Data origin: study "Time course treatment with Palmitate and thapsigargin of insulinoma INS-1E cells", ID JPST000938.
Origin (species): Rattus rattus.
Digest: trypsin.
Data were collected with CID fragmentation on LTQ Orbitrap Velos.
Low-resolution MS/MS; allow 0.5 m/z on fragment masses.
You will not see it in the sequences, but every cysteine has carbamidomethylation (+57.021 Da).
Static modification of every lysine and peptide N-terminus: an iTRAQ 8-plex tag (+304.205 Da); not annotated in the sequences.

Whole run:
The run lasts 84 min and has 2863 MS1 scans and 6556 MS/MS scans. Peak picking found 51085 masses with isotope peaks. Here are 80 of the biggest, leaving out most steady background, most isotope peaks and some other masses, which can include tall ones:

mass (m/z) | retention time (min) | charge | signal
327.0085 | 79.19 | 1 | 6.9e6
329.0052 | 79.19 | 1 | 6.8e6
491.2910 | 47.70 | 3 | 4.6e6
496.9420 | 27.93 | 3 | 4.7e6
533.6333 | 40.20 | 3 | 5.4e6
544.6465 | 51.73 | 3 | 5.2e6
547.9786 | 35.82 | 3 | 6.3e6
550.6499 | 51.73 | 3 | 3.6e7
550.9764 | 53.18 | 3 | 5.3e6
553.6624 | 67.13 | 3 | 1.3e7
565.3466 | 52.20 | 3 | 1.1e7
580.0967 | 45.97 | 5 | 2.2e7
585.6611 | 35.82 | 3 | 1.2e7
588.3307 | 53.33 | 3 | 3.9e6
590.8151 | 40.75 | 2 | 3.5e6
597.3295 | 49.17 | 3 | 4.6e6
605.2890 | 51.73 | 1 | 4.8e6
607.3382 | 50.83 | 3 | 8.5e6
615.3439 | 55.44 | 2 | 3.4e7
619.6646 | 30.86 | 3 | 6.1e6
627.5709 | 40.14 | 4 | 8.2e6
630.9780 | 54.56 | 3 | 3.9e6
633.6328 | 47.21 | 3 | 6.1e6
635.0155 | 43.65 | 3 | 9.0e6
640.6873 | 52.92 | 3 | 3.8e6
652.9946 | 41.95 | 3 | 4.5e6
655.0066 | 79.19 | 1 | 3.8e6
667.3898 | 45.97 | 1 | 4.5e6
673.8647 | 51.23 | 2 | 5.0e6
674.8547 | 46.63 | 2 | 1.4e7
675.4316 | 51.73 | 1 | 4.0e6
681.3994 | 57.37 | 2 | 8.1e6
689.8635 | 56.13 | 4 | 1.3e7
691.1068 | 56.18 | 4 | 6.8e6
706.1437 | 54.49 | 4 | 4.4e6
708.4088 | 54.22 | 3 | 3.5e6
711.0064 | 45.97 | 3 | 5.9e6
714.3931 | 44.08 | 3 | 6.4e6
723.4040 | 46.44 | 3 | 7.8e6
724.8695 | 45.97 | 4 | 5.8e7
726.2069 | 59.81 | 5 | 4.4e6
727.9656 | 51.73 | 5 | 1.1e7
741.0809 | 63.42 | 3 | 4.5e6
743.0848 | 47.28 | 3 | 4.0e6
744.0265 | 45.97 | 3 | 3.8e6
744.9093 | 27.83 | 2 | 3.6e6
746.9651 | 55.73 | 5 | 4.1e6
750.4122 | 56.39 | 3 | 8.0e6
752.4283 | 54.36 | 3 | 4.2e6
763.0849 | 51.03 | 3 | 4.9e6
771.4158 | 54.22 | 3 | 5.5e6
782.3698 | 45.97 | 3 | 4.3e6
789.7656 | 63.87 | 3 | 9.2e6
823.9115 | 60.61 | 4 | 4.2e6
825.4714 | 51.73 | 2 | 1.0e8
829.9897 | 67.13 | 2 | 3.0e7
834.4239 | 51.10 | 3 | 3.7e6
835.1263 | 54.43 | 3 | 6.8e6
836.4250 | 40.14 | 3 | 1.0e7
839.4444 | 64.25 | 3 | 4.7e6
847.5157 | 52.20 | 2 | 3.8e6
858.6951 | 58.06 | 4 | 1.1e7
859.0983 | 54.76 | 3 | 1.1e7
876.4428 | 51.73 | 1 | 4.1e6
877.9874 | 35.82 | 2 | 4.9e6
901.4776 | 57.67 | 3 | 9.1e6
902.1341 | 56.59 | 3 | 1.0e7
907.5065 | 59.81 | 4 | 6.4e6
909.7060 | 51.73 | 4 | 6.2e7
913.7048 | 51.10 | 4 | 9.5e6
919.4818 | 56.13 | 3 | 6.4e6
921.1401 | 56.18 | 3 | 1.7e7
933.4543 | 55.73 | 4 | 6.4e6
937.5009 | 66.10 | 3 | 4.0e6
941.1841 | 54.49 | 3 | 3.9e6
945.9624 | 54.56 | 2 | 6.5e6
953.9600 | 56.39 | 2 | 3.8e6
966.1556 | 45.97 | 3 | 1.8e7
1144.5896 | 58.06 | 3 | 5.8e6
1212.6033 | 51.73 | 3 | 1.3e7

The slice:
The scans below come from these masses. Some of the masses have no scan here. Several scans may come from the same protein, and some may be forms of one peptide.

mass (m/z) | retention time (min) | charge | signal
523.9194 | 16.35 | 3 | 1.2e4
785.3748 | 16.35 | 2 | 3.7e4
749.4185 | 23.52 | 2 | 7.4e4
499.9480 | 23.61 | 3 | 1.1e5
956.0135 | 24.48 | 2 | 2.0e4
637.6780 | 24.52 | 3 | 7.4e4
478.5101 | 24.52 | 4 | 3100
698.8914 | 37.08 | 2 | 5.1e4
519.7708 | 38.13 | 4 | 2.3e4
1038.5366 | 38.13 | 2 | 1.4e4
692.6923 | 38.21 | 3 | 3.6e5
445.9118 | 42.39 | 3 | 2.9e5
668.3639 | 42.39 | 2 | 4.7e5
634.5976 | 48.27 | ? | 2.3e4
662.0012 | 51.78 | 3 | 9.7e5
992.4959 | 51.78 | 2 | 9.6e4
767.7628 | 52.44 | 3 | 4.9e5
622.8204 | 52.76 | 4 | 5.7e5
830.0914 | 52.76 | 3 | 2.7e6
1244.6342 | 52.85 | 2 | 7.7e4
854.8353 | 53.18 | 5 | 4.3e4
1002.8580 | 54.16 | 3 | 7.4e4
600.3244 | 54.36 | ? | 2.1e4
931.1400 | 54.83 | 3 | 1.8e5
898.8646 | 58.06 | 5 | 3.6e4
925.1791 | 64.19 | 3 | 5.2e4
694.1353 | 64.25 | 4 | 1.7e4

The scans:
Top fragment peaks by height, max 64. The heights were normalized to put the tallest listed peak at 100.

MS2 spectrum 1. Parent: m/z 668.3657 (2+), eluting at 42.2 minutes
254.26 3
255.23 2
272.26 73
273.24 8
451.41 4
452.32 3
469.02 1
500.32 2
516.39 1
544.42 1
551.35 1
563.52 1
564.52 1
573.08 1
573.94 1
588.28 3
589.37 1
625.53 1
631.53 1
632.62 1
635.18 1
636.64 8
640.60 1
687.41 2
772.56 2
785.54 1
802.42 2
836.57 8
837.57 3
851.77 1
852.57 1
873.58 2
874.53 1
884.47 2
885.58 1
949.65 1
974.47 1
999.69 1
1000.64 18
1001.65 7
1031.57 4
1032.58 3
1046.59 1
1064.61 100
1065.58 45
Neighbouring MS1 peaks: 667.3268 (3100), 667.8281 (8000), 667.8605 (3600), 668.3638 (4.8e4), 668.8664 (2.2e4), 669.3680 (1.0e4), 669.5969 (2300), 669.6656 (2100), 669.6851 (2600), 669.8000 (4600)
Explained peaks:
| m/z | ion |
|---|---|
| 272.26 | y(2) |
| 500.32 | y(4) |
| 884.47 | y(8) |
| 452.32 | b(1) |
| 836.57 | b(5) |
| 1064.61 | b(7) |
| 254.26 | y(2)-H2O |
| 837.57 | b(5) isotope |
| 885.58 | y(8) isotope |
| 1065.58 | b(7) isotope |
Proposed peptides:
- M[Oxidation]VGLDIDPR | confident, 98%
Source protein: RNA methyltransferase (Mepce, G3V656, Rattus norvegicus)

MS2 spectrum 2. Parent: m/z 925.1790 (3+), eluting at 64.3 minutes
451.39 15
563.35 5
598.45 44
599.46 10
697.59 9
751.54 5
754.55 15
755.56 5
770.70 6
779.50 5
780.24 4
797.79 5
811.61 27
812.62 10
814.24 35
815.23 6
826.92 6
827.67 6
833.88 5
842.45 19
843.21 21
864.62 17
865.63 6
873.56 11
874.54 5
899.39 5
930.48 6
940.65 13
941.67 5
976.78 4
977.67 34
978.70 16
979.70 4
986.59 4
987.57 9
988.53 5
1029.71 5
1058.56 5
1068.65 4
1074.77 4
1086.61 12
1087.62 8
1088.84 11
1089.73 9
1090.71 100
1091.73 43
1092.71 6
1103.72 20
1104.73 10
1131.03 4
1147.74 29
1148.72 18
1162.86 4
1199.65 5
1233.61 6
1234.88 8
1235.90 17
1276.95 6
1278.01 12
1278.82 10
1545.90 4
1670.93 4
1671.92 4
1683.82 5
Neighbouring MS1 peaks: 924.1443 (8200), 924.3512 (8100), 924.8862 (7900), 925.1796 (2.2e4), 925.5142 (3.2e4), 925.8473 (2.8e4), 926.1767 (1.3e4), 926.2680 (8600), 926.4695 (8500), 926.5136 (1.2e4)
Explained peaks:
| m/z | ion |
|---|---|
| 451.39 | y(1) |
| 598.45 | y(2) |
| 697.59 | y(3) |
| 754.55 | y(4) |
| 811.61 | y(5) |
| 940.65 | y(6) |
| 1103.72 | y(7) |
| 814.24 | y(12)(2+) |
| 842.45 | y(13)(2+) |
| 751.54 | b(3) |
| 864.62 | b(4) |
| 977.67 | b(5) |
| 1090.71 | b(6) |
| 1147.74 | b(7) |
| 779.50 | b(11)(2+) |
| 1670.93 | b(12) |
| 1088.84 | b(17)(2+) |
| 1086.61 | y(7)-NH3 |
| 770.70 | b(11)-H2O(2+) |
| 599.46 | y(2) isotope |
| 755.56 | y(4) isotope |
| 812.62 | y(5) isotope |
| 865.63 | b(4) isotope |
| 941.67 | y(6) isotope |
| 978.70 | b(5) isotope |
| 1087.62 | y(7)-NH3 isotope |
| 1091.73 | b(6) isotope |
| 1104.73 | y(7) isotope |
| 1148.72 | b(7) isotope |
| 1671.92 | b(12) isotope |
Proposed peptides:
- W[Dioxidation]EVLIIGPPDTLYEGGVFK | probable, 85%
Source protein: Ubiquitin-conjugating enzyme E2 G1 (Ube2g1, P62255, Rattus norvegicus)

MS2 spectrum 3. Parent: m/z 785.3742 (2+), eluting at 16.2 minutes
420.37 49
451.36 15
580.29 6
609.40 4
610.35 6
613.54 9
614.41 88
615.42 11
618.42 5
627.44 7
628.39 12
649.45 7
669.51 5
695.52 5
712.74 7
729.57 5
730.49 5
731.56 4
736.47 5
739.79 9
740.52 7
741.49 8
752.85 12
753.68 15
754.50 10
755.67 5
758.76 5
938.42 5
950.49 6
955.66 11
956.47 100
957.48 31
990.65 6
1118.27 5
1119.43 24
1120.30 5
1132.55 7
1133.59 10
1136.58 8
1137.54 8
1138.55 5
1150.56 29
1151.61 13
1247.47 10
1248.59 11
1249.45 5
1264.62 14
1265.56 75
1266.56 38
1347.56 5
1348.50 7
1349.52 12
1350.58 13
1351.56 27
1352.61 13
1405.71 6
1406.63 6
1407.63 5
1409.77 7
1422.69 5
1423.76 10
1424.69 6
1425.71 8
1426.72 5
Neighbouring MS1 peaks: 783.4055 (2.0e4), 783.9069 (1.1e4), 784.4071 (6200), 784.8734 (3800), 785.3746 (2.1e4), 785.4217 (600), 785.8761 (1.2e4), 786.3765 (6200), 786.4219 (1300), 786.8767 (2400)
Explained peaks:
| m/z | ion |
|---|---|
| 451.36 | y(1) |
| 614.41 | y(2) |
| 729.57 | y(3) |
| 990.65 | y(5) |
| 1150.56 | y(6) |
| 420.37 | b(1) |
| 580.29 | b(2) |
| 956.47 | b(5) |
| 1119.43 | b(6) |
| 1132.55 | y(6)-H2O |
| 1133.59 | y(6)-NH3 |
| 938.42 | b(5)-H2O |
| 615.42 | y(2) isotope |
| 957.48 | b(5) isotope |
| 1120.30 | b(6) isotope |
| 1151.61 | y(6) isotope |
Proposed peptides:
- DCCTDYK | confident, 99%
Source protein: Ectonucleotide pyrophosphatase/phosphodiesterase family member 3 (Enpp3, P97675, Rattus norvegicus)

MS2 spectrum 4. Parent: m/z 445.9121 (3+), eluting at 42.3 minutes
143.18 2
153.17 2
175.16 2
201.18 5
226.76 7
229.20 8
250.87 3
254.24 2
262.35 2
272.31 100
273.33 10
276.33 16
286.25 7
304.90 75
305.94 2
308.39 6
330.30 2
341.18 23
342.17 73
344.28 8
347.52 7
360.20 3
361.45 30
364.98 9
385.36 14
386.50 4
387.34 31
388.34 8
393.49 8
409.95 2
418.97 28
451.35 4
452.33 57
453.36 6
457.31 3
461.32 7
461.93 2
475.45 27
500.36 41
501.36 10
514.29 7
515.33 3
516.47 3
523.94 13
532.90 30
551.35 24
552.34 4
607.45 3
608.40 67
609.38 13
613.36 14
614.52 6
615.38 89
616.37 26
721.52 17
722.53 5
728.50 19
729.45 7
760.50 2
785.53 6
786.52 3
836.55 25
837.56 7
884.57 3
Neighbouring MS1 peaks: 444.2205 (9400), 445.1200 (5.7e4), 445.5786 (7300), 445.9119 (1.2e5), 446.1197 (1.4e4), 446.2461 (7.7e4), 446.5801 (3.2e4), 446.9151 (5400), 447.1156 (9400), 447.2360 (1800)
The same neutral mass as scan 1, in a different charge state and at about the same time. Shared peaks include scan 1's b(1), b(5), y(2), y(4) and y(8).
Explained peaks:
| m/z | ion |
|---|---|
| 175.16 | y(1) |
| 272.31 | y(2) |
| 387.34 | y(3) |
| 500.36 | y(4) |
| 250.87 | y(4)(2+) |
| 615.38 | y(5) |
| 308.39 | y(5)(2+) |
| 728.50 | y(6) |
| 364.98 | y(6)(2+) |
| 785.53 | y(7) |
| 393.49 | y(7)(2+) |
| 884.57 | y(8) |
| 452.33 | b(1) |
| 551.35 | b(2) |
| 276.33 | b(2)(2+) |
| 608.40 | b(3) |
| 304.90 | b(3)(2+) |
| 721.52 | b(4) |
| 361.45 | b(4)(2+) |
| 836.55 | b(5) |
| 418.97 | b(5)(2+) |
| 475.45 | b(6)(2+) |
| 532.90 | b(7)(2+) |
| 254.24 | y(2)-H2O |
| 523.94 | b(7)-H2O(2+) |
| 388.34 | y(3) isotope |
| 453.36 | b(1) isotope |
| 501.36 | y(4) isotope |
| 552.34 | b(2) isotope |
| 609.38 | b(3) isotope |
| 616.37 | y(5) isotope |
| 722.53 | b(4) isotope |
| 729.45 | y(6) isotope |
| 786.52 | y(7) isotope |
| 837.56 | b(5) isotope |
Proposed peptides:
- M[Oxidation]VGLDIDPR | confident, 99%
Source protein: RNA methyltransferase (Mepce, G3V656, Rattus norvegicus)

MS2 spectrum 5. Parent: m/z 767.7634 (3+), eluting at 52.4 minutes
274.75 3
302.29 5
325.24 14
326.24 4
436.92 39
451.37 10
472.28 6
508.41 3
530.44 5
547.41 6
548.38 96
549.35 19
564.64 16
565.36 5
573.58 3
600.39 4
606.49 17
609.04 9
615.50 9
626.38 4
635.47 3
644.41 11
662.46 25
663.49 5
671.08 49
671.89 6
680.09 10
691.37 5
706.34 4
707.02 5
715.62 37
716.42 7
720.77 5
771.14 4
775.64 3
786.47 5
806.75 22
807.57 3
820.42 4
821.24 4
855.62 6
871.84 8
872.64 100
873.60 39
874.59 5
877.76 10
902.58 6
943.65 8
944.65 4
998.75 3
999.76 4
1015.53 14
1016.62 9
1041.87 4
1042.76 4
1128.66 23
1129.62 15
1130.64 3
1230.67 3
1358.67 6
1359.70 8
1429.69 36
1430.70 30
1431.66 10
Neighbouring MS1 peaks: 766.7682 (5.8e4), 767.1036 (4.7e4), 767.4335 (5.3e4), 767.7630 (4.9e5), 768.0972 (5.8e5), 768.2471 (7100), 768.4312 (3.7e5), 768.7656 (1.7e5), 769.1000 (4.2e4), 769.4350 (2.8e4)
Explained peaks:
| m/z | ion |
|---|---|
| 451.37 | y(1) |
| 564.64 | y(2) |
| 771.14 | y(11)(2+) |
| 662.46 | b(3) |
| 671.08 | b(9)(2+) |
| 547.41 | y(2)-NH3 |
| 943.65 | y(6)-H2O |
| 644.41 | b(3)-H2O |
Proposed peptides:
- EDLVYLTSDSPNVLK | possible, 50%
Source protein: tRNA methyltransferase 10 homolog A (Trmt10a, Q4KLI2, Rattus norvegicus), if the peptide is right

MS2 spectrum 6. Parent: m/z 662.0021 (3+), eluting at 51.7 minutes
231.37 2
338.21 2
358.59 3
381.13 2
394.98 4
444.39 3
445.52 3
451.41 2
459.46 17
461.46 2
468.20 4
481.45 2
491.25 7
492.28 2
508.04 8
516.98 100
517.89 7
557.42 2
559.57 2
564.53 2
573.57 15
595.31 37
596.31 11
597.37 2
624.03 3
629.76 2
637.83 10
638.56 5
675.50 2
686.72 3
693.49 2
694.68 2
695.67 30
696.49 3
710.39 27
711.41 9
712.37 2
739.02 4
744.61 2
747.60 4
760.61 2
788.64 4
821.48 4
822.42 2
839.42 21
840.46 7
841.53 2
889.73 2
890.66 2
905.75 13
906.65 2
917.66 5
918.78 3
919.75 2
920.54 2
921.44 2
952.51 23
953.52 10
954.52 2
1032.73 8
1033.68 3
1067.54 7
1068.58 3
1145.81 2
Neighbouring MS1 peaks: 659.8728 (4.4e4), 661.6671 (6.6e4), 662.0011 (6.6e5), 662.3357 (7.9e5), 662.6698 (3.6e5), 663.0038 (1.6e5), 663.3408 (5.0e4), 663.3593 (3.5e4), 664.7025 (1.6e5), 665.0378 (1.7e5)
Explained peaks:
| m/z | ion |
|---|---|
| 595.31 | y(4) |
| 710.39 | y(5) |
| 839.42 | y(6) |
| 952.51 | y(7) |
| 1067.54 | y(8) |
| 461.46 | b(1) |
| 675.50 | b(3) |
| 788.64 | b(4) |
| 394.98 | b(4)(2+) |
| 917.66 | b(5) |
| 459.46 | b(5)(2+) |
| 1032.73 | b(6) |
| 516.98 | b(6)(2+) |
| 1145.81 | b(7) |
| 573.57 | b(7)(2+) |
| 637.83 | b(8)(2+) |
| 695.67 | b(9)(2+) |
| 739.02 | b(10)(2+) |
| 905.75 | b(12)(2+) |
| 491.25 | y(3)-NH3 |
| 508.04 | b(6)-H2O(2+) |
| 492.28 | y(3)-NH3 isotope |
| 596.31 | y(4) isotope |
| 711.41 | y(5) isotope |
| 840.46 | y(6) isotope |
| 918.78 | b(5) isotope |
| 953.52 | y(7) isotope |
| 1033.68 | b(6) isotope |
| 1068.58 | y(8) isotope |
Proposed peptides:
- RLTLEDLEDSW[Dioxidation]DR | probable, 85%
Source protein: Pre-mRNA-processing-splicing factor 8 (Prpf8, G3V6H2, Rattus norvegicus)

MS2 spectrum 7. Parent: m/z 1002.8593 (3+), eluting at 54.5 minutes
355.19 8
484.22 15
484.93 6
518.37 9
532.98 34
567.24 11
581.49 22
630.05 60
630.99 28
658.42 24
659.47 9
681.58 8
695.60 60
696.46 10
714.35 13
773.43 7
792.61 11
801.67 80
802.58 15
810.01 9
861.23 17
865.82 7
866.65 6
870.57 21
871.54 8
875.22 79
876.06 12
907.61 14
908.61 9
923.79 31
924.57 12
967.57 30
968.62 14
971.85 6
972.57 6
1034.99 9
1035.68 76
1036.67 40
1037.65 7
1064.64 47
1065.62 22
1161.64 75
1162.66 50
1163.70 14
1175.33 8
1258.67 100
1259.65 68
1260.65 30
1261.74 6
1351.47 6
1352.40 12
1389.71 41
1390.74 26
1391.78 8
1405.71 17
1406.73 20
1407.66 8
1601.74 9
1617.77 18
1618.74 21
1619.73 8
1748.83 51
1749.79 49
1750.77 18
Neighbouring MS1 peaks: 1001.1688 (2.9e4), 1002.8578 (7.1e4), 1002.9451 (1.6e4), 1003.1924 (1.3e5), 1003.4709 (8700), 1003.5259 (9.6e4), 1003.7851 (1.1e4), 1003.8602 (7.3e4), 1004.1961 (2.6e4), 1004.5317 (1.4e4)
Explained peaks:
| m/z | ion |
|---|---|
| 658.42 | y(5) |
| 773.43 | y(6) |
| 870.57 | y(7) |
| 967.57 | y(8) |
| 484.22 | y(8)(2+) |
| 1064.64 | y(9) |
| 532.98 | y(9)(2+) |
| 1161.64 | y(10) |
| 581.49 | y(10)(2+) |
| 1258.67 | y(11) |
| 630.05 | y(11)(2+) |
| 1405.71 | y(12) |
| 1617.77 | y(14) |
| 907.61 | b(5) |
| 1035.68 | b(6) |
| 518.37 | b(6)(2+) |
| 567.24 | b(7)(2+) |
| 1389.71 | b(9) |
| 695.60 | b(9)(2+) |
| 1601.74 | b(11) |
| 801.67 | b(11)(2+) |
| 1748.83 | b(12) |
| 875.22 | b(12)(2+) |
| 923.79 | b(13)(2+) |
| 971.85 | b(14)(2+) |
| 1175.33 | b(18)(2+) |
| 792.61 | b(11)-H2O(2+) |
| 1351.47 | b(21)-H2O(2+) |
| 659.47 | y(5) isotope |
| 871.54 | y(7) isotope |
| 908.61 | b(5) isotope |
| 968.62 | y(8) isotope |
| 1036.67 | b(6) isotope |
| 1065.62 | y(9) isotope |
| 1162.66 | y(10) isotope |
| 1259.65 | y(11) isotope |
| 1390.74 | b(9) isotope |
| 1618.74 | y(14) isotope |
| 1749.79 | b(12) isotope |
Proposed peptides:
- VREAFQPQEPDFPPPPPDLEQLR | confident, 99%
Source protein: Vinculin (Vcl, P85972, Rattus norvegicus)

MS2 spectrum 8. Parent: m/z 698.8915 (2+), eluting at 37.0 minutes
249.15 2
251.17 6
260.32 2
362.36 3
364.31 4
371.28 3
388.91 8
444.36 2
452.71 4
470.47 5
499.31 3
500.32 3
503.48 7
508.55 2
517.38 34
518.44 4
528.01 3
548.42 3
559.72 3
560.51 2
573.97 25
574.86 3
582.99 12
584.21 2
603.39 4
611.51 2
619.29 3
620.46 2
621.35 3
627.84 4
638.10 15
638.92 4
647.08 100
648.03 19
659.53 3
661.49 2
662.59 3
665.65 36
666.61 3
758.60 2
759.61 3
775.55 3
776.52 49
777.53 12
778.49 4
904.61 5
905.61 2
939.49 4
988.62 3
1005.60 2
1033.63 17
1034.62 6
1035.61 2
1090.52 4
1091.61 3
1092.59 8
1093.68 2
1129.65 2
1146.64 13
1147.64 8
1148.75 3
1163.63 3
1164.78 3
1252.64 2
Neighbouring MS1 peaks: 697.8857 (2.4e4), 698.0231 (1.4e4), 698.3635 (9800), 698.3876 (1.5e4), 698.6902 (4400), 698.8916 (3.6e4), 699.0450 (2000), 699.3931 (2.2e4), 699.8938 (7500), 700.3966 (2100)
Explained peaks:
| m/z | ion |
|---|---|
| 775.55 | y(7) |
| 362.36 | b(1) |
Proposed peptides:
- GM[Oxidation]LVTGTLER | possible, 55%
Source protein: RCG41641 (rCG_41641, A6II20, Rattus norvegicus), if the peptide is right

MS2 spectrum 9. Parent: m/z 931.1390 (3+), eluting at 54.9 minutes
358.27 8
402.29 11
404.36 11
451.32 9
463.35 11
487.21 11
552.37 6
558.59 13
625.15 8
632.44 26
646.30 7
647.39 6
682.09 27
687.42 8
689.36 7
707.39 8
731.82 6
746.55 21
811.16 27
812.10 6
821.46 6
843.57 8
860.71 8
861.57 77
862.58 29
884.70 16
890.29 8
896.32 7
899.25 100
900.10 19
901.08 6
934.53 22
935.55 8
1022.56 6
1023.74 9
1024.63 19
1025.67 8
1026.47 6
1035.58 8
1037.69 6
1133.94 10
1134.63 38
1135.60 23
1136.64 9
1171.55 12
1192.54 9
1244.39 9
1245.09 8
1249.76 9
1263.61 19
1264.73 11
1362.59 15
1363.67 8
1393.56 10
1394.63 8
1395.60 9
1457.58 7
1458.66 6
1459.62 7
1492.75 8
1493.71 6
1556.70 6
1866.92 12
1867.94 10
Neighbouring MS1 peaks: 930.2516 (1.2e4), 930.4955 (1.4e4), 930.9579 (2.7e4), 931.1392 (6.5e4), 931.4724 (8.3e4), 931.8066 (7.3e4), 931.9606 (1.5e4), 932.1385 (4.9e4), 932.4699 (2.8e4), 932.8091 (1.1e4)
Explained peaks:
| m/z | ion |
|---|---|
| 451.32 | y(1) |
| 552.37 | y(2) |
| 463.35 | y(5)(2+) |
| 1024.63 | y(6) |
| 1171.55 | y(7) |
| 707.39 | b(3) |
| 821.46 | b(4) |
| 934.53 | b(5) |
| 1035.58 | b(6) |
| 1134.63 | b(7) |
| 1263.61 | b(8) |
| 632.44 | b(8)(2+) |
| 1362.59 | b(9) |
| 682.09 | b(9)(2+) |
| 746.55 | b(10)(2+) |
| 811.16 | b(11)(2+) |
| 884.70 | b(12)(2+) |
| 1866.92 | b(13) |
| 689.36 | b(3)-H2O |
| 935.55 | b(5) isotope |
| 1025.67 | y(6) isotope |
| 1135.60 | b(7) isotope |
| 1264.73 | b(8) isotope |
| 1363.67 | b(9) isotope |
| 1867.94 | b(13) isotope |
Proposed peptides:
- NCQNITVEVEEFVPEM[Oxidation]TK | confident, 99%
Source protein: Dedicator of cytokinesis 11 (Dock11, A0A0G2JV16, Rattus norvegicus)

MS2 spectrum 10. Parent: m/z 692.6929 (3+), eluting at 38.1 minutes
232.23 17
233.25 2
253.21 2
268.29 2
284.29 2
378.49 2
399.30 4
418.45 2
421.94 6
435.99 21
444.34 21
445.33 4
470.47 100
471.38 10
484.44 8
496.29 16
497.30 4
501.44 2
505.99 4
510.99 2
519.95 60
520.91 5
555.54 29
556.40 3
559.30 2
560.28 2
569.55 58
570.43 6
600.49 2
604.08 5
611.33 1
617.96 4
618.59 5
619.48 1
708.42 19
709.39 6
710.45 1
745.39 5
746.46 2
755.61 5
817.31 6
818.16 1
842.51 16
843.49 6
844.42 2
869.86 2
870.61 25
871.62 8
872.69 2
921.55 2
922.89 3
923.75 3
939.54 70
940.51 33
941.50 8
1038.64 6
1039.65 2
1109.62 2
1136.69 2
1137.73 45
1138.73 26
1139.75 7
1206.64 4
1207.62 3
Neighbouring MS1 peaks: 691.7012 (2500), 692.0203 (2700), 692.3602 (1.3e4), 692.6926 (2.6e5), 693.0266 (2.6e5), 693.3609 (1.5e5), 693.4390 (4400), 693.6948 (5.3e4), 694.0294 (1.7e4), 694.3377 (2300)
Explained peaks:
| m/z | ion |
|---|---|
| 232.23 | y(2) |
| 444.34 | y(4) |
| 745.39 | y(7) |
| 842.51 | y(8) |
| 421.94 | y(8)(2+) |
| 939.54 | y(9) |
| 470.47 | y(9)(2+) |
| 1109.62 | y(11) |
| 555.54 | y(11)(2+) |
| 1206.64 | y(12) |
| 604.08 | y(12)(2+) |
| 418.45 | b(1) |
| 618.59 | b(3) |
| 755.61 | b(4) |
| 378.49 | b(4)(2+) |
| 870.61 | b(5) |
| 435.99 | b(5)(2+) |
| 484.44 | b(6)(2+) |
| 1137.73 | b(8) |
| 569.55 | b(8)(2+) |
| 617.96 | b(9)(2+) |
| 817.31 | b(13)(2+) |
| 921.55 | y(9)-H2O |
| 519.95 | y(10)(2+) or b(7)(2+) |
| 445.33 | y(4) isotope |
| 619.48 | b(3) isotope |
| 746.46 | y(7) isotope |
| 843.49 | y(8) isotope |
| 871.62 | b(5) isotope |
| 940.51 | y(9) isotope |
| 1138.73 | b(8) isotope |
| 1207.62 | y(12) isotope |
Proposed peptides:
- ITVHDPAVPPGEDPDGR | confident, 99%
Source protein: Valine--tRNA ligase (Vars1, Q04462, Rattus norvegicus)

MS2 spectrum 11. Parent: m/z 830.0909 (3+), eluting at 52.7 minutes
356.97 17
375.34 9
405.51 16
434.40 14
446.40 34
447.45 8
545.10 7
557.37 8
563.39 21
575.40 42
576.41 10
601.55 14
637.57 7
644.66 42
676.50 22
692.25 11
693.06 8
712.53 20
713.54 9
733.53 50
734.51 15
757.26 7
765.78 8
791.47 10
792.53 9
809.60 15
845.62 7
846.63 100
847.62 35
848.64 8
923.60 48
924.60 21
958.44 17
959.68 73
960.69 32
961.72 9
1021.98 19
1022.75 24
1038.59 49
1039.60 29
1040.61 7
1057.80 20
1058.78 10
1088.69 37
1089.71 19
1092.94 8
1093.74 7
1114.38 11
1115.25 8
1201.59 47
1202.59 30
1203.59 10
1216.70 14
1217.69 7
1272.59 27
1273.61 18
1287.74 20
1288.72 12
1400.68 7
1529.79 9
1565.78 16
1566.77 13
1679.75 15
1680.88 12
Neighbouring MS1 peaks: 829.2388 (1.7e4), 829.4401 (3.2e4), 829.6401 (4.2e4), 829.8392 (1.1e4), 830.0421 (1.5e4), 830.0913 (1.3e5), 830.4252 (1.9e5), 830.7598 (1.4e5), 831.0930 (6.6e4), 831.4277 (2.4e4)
Explained peaks:
| m/z | ion |
|---|---|
| 375.34 | y(3) |
| 446.40 | y(4) |
| 575.40 | y(5) |
| 712.53 | y(6) |
| 356.97 | y(6)(2+) |
| 809.60 | y(7) |
| 405.51 | y(7)(2+) |
| 923.60 | y(8) |
| 1038.59 | y(9) |
| 1201.59 | y(10) |
| 601.55 | y(10)(2+) |
| 1272.59 | y(11) |
| 1400.68 | y(12) |
| 1529.79 | y(13) |
| 765.78 | y(13)(2+) |
| 434.40 | b(1) |
| 563.39 | b(2) |
| 676.50 | b(3) |
| 733.53 | b(4) |
| 846.63 | b(5) |
| 959.68 | b(6) |
| 1088.69 | b(7) |
| 545.10 | b(7)(2+) |
| 1216.70 | b(8) |
| 1287.74 | b(9) |
| 644.66 | b(9)(2+) |
| 1565.78 | b(11) |
| 1021.98 | b(15)(2+) |
| 1057.80 | b(16)(2+) |
| 1114.38 | b(17)(2+) |
| 557.37 | y(5)-H2O |
| 791.47 | y(7)-H2O |
| 447.45 | y(4) isotope |
| 576.41 | y(5) isotope |
| 713.54 | y(6) isotope |
| 734.51 | b(4) isotope |
| 847.62 | b(5) isotope |
| 924.60 | y(8) isotope |
| 960.69 | b(6) isotope |
| 1039.60 | y(9) isotope |
| 1089.71 | b(7) isotope |
| 1202.59 | y(10) isotope |
| 1217.69 | b(8) isotope |
| 1273.61 | y(11) isotope |
| 1288.72 | b(9) isotope |
| 1566.77 | b(11) isotope |
Proposed peptides:
- EELGLIEQAYDNPHEALSR | confident, 99%
Source protein: Pre-mRNA-processing-splicing factor 8 (Prpf8, G3V6H2, Rattus norvegicus)

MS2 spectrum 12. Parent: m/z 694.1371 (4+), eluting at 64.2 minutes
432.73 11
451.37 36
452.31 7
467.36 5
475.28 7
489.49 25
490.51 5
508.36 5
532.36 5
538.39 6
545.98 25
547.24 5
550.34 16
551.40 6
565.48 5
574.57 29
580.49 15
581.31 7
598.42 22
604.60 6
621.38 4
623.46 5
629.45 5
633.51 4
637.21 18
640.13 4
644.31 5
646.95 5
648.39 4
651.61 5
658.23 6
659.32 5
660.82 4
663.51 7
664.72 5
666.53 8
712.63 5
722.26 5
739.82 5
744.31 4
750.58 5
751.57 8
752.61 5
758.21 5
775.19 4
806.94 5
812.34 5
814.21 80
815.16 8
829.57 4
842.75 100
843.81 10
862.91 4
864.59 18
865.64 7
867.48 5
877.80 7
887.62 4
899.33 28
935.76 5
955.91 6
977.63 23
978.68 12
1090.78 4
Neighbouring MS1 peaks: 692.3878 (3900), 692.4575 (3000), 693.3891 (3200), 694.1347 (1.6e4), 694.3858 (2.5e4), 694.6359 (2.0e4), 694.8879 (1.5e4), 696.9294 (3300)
Explained peaks:
| m/z | ion |
|---|---|
| 451.37 | y(1) |
| 598.42 | y(2) |
| 814.21 | y(12)(2+) |
| 842.75 | y(13)(2+) |
| 899.33 | y(14)(2+) |
| 751.57 | b(3) |
| 864.59 | b(4) |
| 977.63 | b(5) |
| 489.49 | b(5)(2+) |
| 1090.78 | b(6) |
| 545.98 | b(6)(2+) |
| 574.57 | b(7)(2+) |
| 580.49 | y(2)-H2O |
| 452.31 | y(1) isotope |
| 581.31 | y(2)-H2O isotope |
| 752.61 | b(3) isotope |
| 865.64 | b(4) isotope |
| 978.68 | b(5) isotope |
Proposed peptides:
- W[Dioxidation]EVLIIGPPDTLYEGGVFK | possible, 40%
Source protein: Ubiquitin-conjugating enzyme E2 G1 (Ube2g1, P62255, Rattus norvegicus), if the peptide is right

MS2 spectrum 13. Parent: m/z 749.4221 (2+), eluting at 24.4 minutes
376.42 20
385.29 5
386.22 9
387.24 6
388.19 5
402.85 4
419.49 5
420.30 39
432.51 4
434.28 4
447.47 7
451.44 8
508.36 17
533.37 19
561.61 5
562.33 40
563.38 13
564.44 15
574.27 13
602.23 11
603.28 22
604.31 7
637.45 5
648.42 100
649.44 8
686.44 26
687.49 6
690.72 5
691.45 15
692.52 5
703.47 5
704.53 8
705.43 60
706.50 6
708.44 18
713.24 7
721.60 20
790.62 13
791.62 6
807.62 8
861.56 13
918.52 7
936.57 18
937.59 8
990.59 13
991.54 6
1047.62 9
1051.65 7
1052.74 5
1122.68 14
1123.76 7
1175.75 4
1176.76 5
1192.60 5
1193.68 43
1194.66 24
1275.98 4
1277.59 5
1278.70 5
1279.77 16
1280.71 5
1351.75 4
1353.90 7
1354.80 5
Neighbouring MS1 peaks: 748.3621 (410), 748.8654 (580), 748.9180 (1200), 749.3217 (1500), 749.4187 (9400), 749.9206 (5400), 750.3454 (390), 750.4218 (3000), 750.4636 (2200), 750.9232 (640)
Explained peaks:
| m/z | ion |
|---|---|
| 451.44 | y(1) |
| 508.36 | y(2) |
| 637.45 | y(3) |
| 708.44 | y(4) |
| 807.62 | y(5) |
| 936.57 | y(6) |
| 1051.65 | y(7) |
| 1122.68 | y(8) |
| 376.42 | b(1) |
| 447.47 | b(2) |
| 562.33 | b(3) |
| 691.45 | b(4) |
| 861.56 | b(6) |
| 990.59 | b(7) |
| 1047.62 | b(8) |
| 434.28 | y(1)-NH3 |
| 918.52 | y(6)-H2O |
| 419.49 | a(2) |
| 790.62 | b(5) or y(5)-NH3 |
| 563.38 | b(3) isotope |
| 692.52 | b(4) isotope |
| 937.59 | y(6) isotope |
| 991.54 | b(7) isotope |
| 1052.74 | y(7) isotope |
| 1123.76 | y(8) isotope |
Proposed peptides:
- AADEVAEGK | confident, 99%
Source protein: Fumarate hydratase, mitochondrial (Fh, P14408, Rattus norvegicus)

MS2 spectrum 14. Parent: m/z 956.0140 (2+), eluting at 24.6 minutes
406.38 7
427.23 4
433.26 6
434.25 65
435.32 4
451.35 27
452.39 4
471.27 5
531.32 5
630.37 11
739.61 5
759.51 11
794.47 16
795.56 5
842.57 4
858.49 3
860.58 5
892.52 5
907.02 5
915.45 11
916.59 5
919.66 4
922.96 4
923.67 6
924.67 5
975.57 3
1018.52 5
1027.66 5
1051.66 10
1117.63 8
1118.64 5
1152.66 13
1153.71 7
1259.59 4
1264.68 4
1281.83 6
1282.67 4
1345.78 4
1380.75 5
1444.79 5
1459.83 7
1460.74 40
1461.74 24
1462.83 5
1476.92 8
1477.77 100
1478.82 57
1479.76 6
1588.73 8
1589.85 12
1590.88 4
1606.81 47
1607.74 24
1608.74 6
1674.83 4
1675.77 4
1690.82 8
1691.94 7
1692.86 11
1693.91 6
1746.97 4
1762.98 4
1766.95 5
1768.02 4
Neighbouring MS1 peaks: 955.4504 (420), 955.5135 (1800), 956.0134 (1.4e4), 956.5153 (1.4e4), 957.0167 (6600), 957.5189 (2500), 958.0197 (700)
Explained peaks:
| m/z | ion |
|---|---|
| 451.35 | y(1) |
| 794.47 | y(4) |
| 1051.66 | y(7) |
| 1152.66 | y(8) |
| 1281.83 | y(9) |
| 1380.75 | y(10) |
| 1477.77 | y(11) |
| 739.61 | y(11)(2+) |
| 434.25 | b(1) |
| 531.32 | b(2) |
| 630.37 | b(3) |
| 759.51 | b(4) |
| 860.58 | b(5) |
| 1018.52 | b(7) |
| 1117.63 | b(8) |
| 1345.78 | b(10) |
| 1460.74 | b(11) |
| 433.26 | y(1)-H2O |
| 1264.68 | y(9)-NH3 |
| 1459.83 | y(11)-H2O |
| 842.57 | b(5)-H2O |
| 406.38 | a(1) |
| 435.32 | b(1) isotope |
| 452.39 | y(1) isotope |
| 795.56 | y(4) isotope |
| 1118.64 | b(8) isotope |
| 1153.71 | y(8) isotope |
| 1282.67 | y(9) isotope |
| 1461.74 | b(11) isotope |
| 1478.82 | y(11) isotope |
Proposed peptides:
- EPVETTGVNNDK | confident, 99%
Source protein: Anamorsin (Ciapin1, Q5XID1, Rattus norvegicus)

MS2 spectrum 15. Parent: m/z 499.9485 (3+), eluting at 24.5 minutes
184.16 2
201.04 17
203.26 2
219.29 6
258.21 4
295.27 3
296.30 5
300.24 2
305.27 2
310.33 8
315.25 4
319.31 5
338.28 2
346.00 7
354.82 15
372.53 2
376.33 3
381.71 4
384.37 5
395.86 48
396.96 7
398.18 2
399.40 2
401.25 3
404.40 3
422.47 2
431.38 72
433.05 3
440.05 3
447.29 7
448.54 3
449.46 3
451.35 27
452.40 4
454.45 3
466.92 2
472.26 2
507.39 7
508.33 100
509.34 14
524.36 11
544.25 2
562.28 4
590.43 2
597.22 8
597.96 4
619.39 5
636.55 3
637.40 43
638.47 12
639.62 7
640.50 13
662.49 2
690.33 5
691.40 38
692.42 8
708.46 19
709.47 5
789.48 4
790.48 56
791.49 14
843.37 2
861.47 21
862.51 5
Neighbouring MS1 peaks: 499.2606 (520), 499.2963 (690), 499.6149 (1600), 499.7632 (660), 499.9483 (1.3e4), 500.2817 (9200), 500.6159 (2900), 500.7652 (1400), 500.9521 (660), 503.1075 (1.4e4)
Same neutral mass as scan 13, at another charge and at about the same time. Recurring here: scan 13's b(1), b(2), b(4), b(6), y(1), y(2), y(3) and y(4).
Explained peaks:
| m/z | ion |
|---|---|
| 451.35 | y(1) |
| 508.33 | y(2) |
| 637.40 | y(3) |
| 708.46 | y(4) |
| 354.82 | y(4)(2+) |
| 404.40 | y(5)(2+) |
| 376.33 | b(1) |
| 447.29 | b(2) |
| 691.40 | b(4) |
| 790.48 | b(5) |
| 395.86 | b(5)(2+) |
| 861.47 | b(6) |
| 431.38 | b(6)(2+) |
| 524.36 | b(8)(2+) |
| 619.39 | y(3)-H2O |
| 452.40 | y(1) isotope |
| 509.34 | y(2) isotope |
| 638.47 | y(3) isotope |
| 692.42 | b(4) isotope |
| 709.47 | y(4) isotope |
| 791.49 | b(5) isotope |
| 862.51 | b(6) isotope |
Proposed peptides:
- AADEVAEGK | confident, 99%
Source protein: Fumarate hydratase, mitochondrial (Fh, P14408, Rattus norvegicus)

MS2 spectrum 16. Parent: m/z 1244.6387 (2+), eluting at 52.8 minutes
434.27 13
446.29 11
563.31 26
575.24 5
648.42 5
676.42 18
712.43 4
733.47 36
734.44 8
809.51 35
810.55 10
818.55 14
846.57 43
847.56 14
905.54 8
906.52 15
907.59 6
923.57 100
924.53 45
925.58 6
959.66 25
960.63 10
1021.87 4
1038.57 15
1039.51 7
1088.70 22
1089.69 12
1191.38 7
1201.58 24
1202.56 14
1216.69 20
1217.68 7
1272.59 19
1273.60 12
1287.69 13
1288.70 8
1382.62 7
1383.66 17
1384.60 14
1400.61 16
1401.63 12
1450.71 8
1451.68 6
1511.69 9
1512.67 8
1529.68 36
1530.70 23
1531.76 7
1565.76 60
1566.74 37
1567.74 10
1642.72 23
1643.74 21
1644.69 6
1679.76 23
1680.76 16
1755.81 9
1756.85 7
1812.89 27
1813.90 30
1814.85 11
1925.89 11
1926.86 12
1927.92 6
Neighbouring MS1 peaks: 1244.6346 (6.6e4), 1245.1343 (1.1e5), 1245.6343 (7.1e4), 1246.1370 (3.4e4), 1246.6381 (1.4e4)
The same neutral mass as scan 11, in a different charge state and at about the same time. Recurring here: scan 11's y(6), y(7), y(8), y(9), y(10), y(11), y(12) and y(13).
Explained peaks:
| m/z | ion |
|---|---|
| 446.29 | y(4) |
| 575.24 | y(5) |
| 712.43 | y(6) |
| 809.51 | y(7) |
| 923.57 | y(8) |
| 1038.57 | y(9) |
| 1201.58 | y(10) |
| 1272.59 | y(11) |
| 1400.61 | y(12) |
| 1529.68 | y(13) |
| 1642.72 | y(14) |
| 1755.81 | y(15) |
| 1812.89 | y(16) |
| 1925.89 | y(17) |
| 434.27 | b(1) |
| 563.31 | b(2) |
| 676.42 | b(3) |
| 733.47 | b(4) |
| 846.57 | b(5) |
| 959.66 | b(6) |
| 1088.70 | b(7) |
| 1216.69 | b(8) |
| 1287.69 | b(9) |
| 1450.71 | b(10) |
| 1565.76 | b(11) |
| 1679.76 | b(12) |
| 905.54 | y(8)-H2O |
| 906.52 | y(8)-NH3 |
| 1382.62 | y(12)-H2O |
| 1383.66 | y(12)-NH3 |
| 1511.69 | y(13)-H2O |
| 648.42 | a(3) |
| 818.55 | a(5) |
| 734.44 | b(4) isotope |
| 810.55 | y(7) isotope |
| 847.56 | b(5) isotope |
| 907.59 | y(8)-NH3 isotope |
| 924.53 | y(8) isotope |
| 960.63 | b(6) isotope |
| 1039.51 | y(9) isotope |
| 1089.69 | b(7) isotope |
| 1202.56 | y(10) isotope |
| 1217.68 | b(8) isotope |
| 1273.60 | y(11) isotope |
| 1288.70 | b(9) isotope |
| 1384.60 | y(12)-NH3 isotope |
| 1401.63 | y(12) isotope |
| 1451.68 | b(10) isotope |
| 1530.70 | y(13) isotope |
| 1566.74 | b(11) isotope |
| 1643.74 | y(14) isotope |
| 1680.76 | b(12) isotope |
| 1756.85 | y(15) isotope |
| 1813.90 | y(16) isotope |
| 1926.86 | y(17) isotope |
Proposed peptides:
- EELGLIEQAYDNPHEALSR | probable, 90%
Source protein: Pre-mRNA-processing-splicing factor 8 (Prpf8, G3V6H2, Rattus norvegicus)

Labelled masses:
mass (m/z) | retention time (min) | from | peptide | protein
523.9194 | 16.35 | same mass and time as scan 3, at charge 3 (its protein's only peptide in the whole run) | DCCTDYK | Enpp3 (rests on one peptide)
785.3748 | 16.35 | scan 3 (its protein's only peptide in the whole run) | DCCTDYK | Enpp3 (rests on one peptide)
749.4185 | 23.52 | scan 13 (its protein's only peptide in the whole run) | AADEVAEGK | Fh (rests on one peptide)
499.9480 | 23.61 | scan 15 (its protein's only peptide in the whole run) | AADEVAEGK | Fh (rests on one peptide)
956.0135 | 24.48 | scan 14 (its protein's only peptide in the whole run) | EPVETTGVNNDK | Ciapin1 (rests on one peptide)
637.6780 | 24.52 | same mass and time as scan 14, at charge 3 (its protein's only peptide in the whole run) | EPVETTGVNNDK | Ciapin1 (rests on one peptide)
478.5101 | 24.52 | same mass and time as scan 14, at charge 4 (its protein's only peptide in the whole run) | EPVETTGVNNDK | Ciapin1 (rests on one peptide)
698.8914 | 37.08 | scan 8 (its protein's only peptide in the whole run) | GM[Oxidation]LVTGTLER (uncertain) | RCG41641 (A6II20), if the peptide is right (rests on one peptide)
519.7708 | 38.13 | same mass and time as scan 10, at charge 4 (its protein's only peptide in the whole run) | ITVHDPAVPPGEDPDGR | Vars1 (rests on one peptide)
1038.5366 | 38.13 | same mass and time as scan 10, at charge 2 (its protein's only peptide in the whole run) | ITVHDPAVPPGEDPDGR | Vars1 (rests on one peptide)
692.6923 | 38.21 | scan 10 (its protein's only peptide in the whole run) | ITVHDPAVPPGEDPDGR | Vars1 (rests on one peptide)
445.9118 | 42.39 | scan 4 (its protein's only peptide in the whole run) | M[Oxidation]VGLDIDPR | Mepce (rests on one peptide)
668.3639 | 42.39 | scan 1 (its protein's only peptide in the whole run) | M[Oxidation]VGLDIDPR | Mepce (rests on one peptide)
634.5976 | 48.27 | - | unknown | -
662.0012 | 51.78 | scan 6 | RLTLEDLEDSW[Dioxidation]DR | Prpf8
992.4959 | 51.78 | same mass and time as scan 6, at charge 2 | RLTLEDLEDSW[Dioxidation]DR | Prpf8
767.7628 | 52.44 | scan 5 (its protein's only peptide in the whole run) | EDLVYLTSDSPNVLK (uncertain) | Trmt10a, if the peptide is right (rests on one peptide)
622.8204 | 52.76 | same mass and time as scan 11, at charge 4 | EELGLIEQAYDNPHEALSR | Prpf8
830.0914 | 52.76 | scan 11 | EELGLIEQAYDNPHEALSR | Prpf8
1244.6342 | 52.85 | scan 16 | EELGLIEQAYDNPHEALSR | Prpf8
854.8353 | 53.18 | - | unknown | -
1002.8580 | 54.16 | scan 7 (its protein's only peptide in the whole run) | VREAFQPQEPDFPPPPPDLEQLR | Vcl (rests on one peptide)
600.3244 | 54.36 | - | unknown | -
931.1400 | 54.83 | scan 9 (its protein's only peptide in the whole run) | NCQNITVEVEEFVPEM[Oxidation]TK | Dock11 (rests on one peptide)
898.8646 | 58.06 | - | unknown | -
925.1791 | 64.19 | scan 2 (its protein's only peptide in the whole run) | W[Dioxidation]EVLIIGPPDTLYEGGVFK | Ube2g1 (rests on one peptide)
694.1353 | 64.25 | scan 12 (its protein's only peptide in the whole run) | W[Dioxidation]EVLIIGPPDTLYEGGVFK (only a guess) | Ube2g1, if the peptide is right (rests on one peptide)

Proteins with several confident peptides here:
- Scans 6, 11 and 16: 2 peptides of Pre-mRNA-processing-splicing factor 8 (Prpf8, G3V6H2, Rattus norvegicus). These scans cover residues 862-880 and 1402-1414 of its 2335 residues.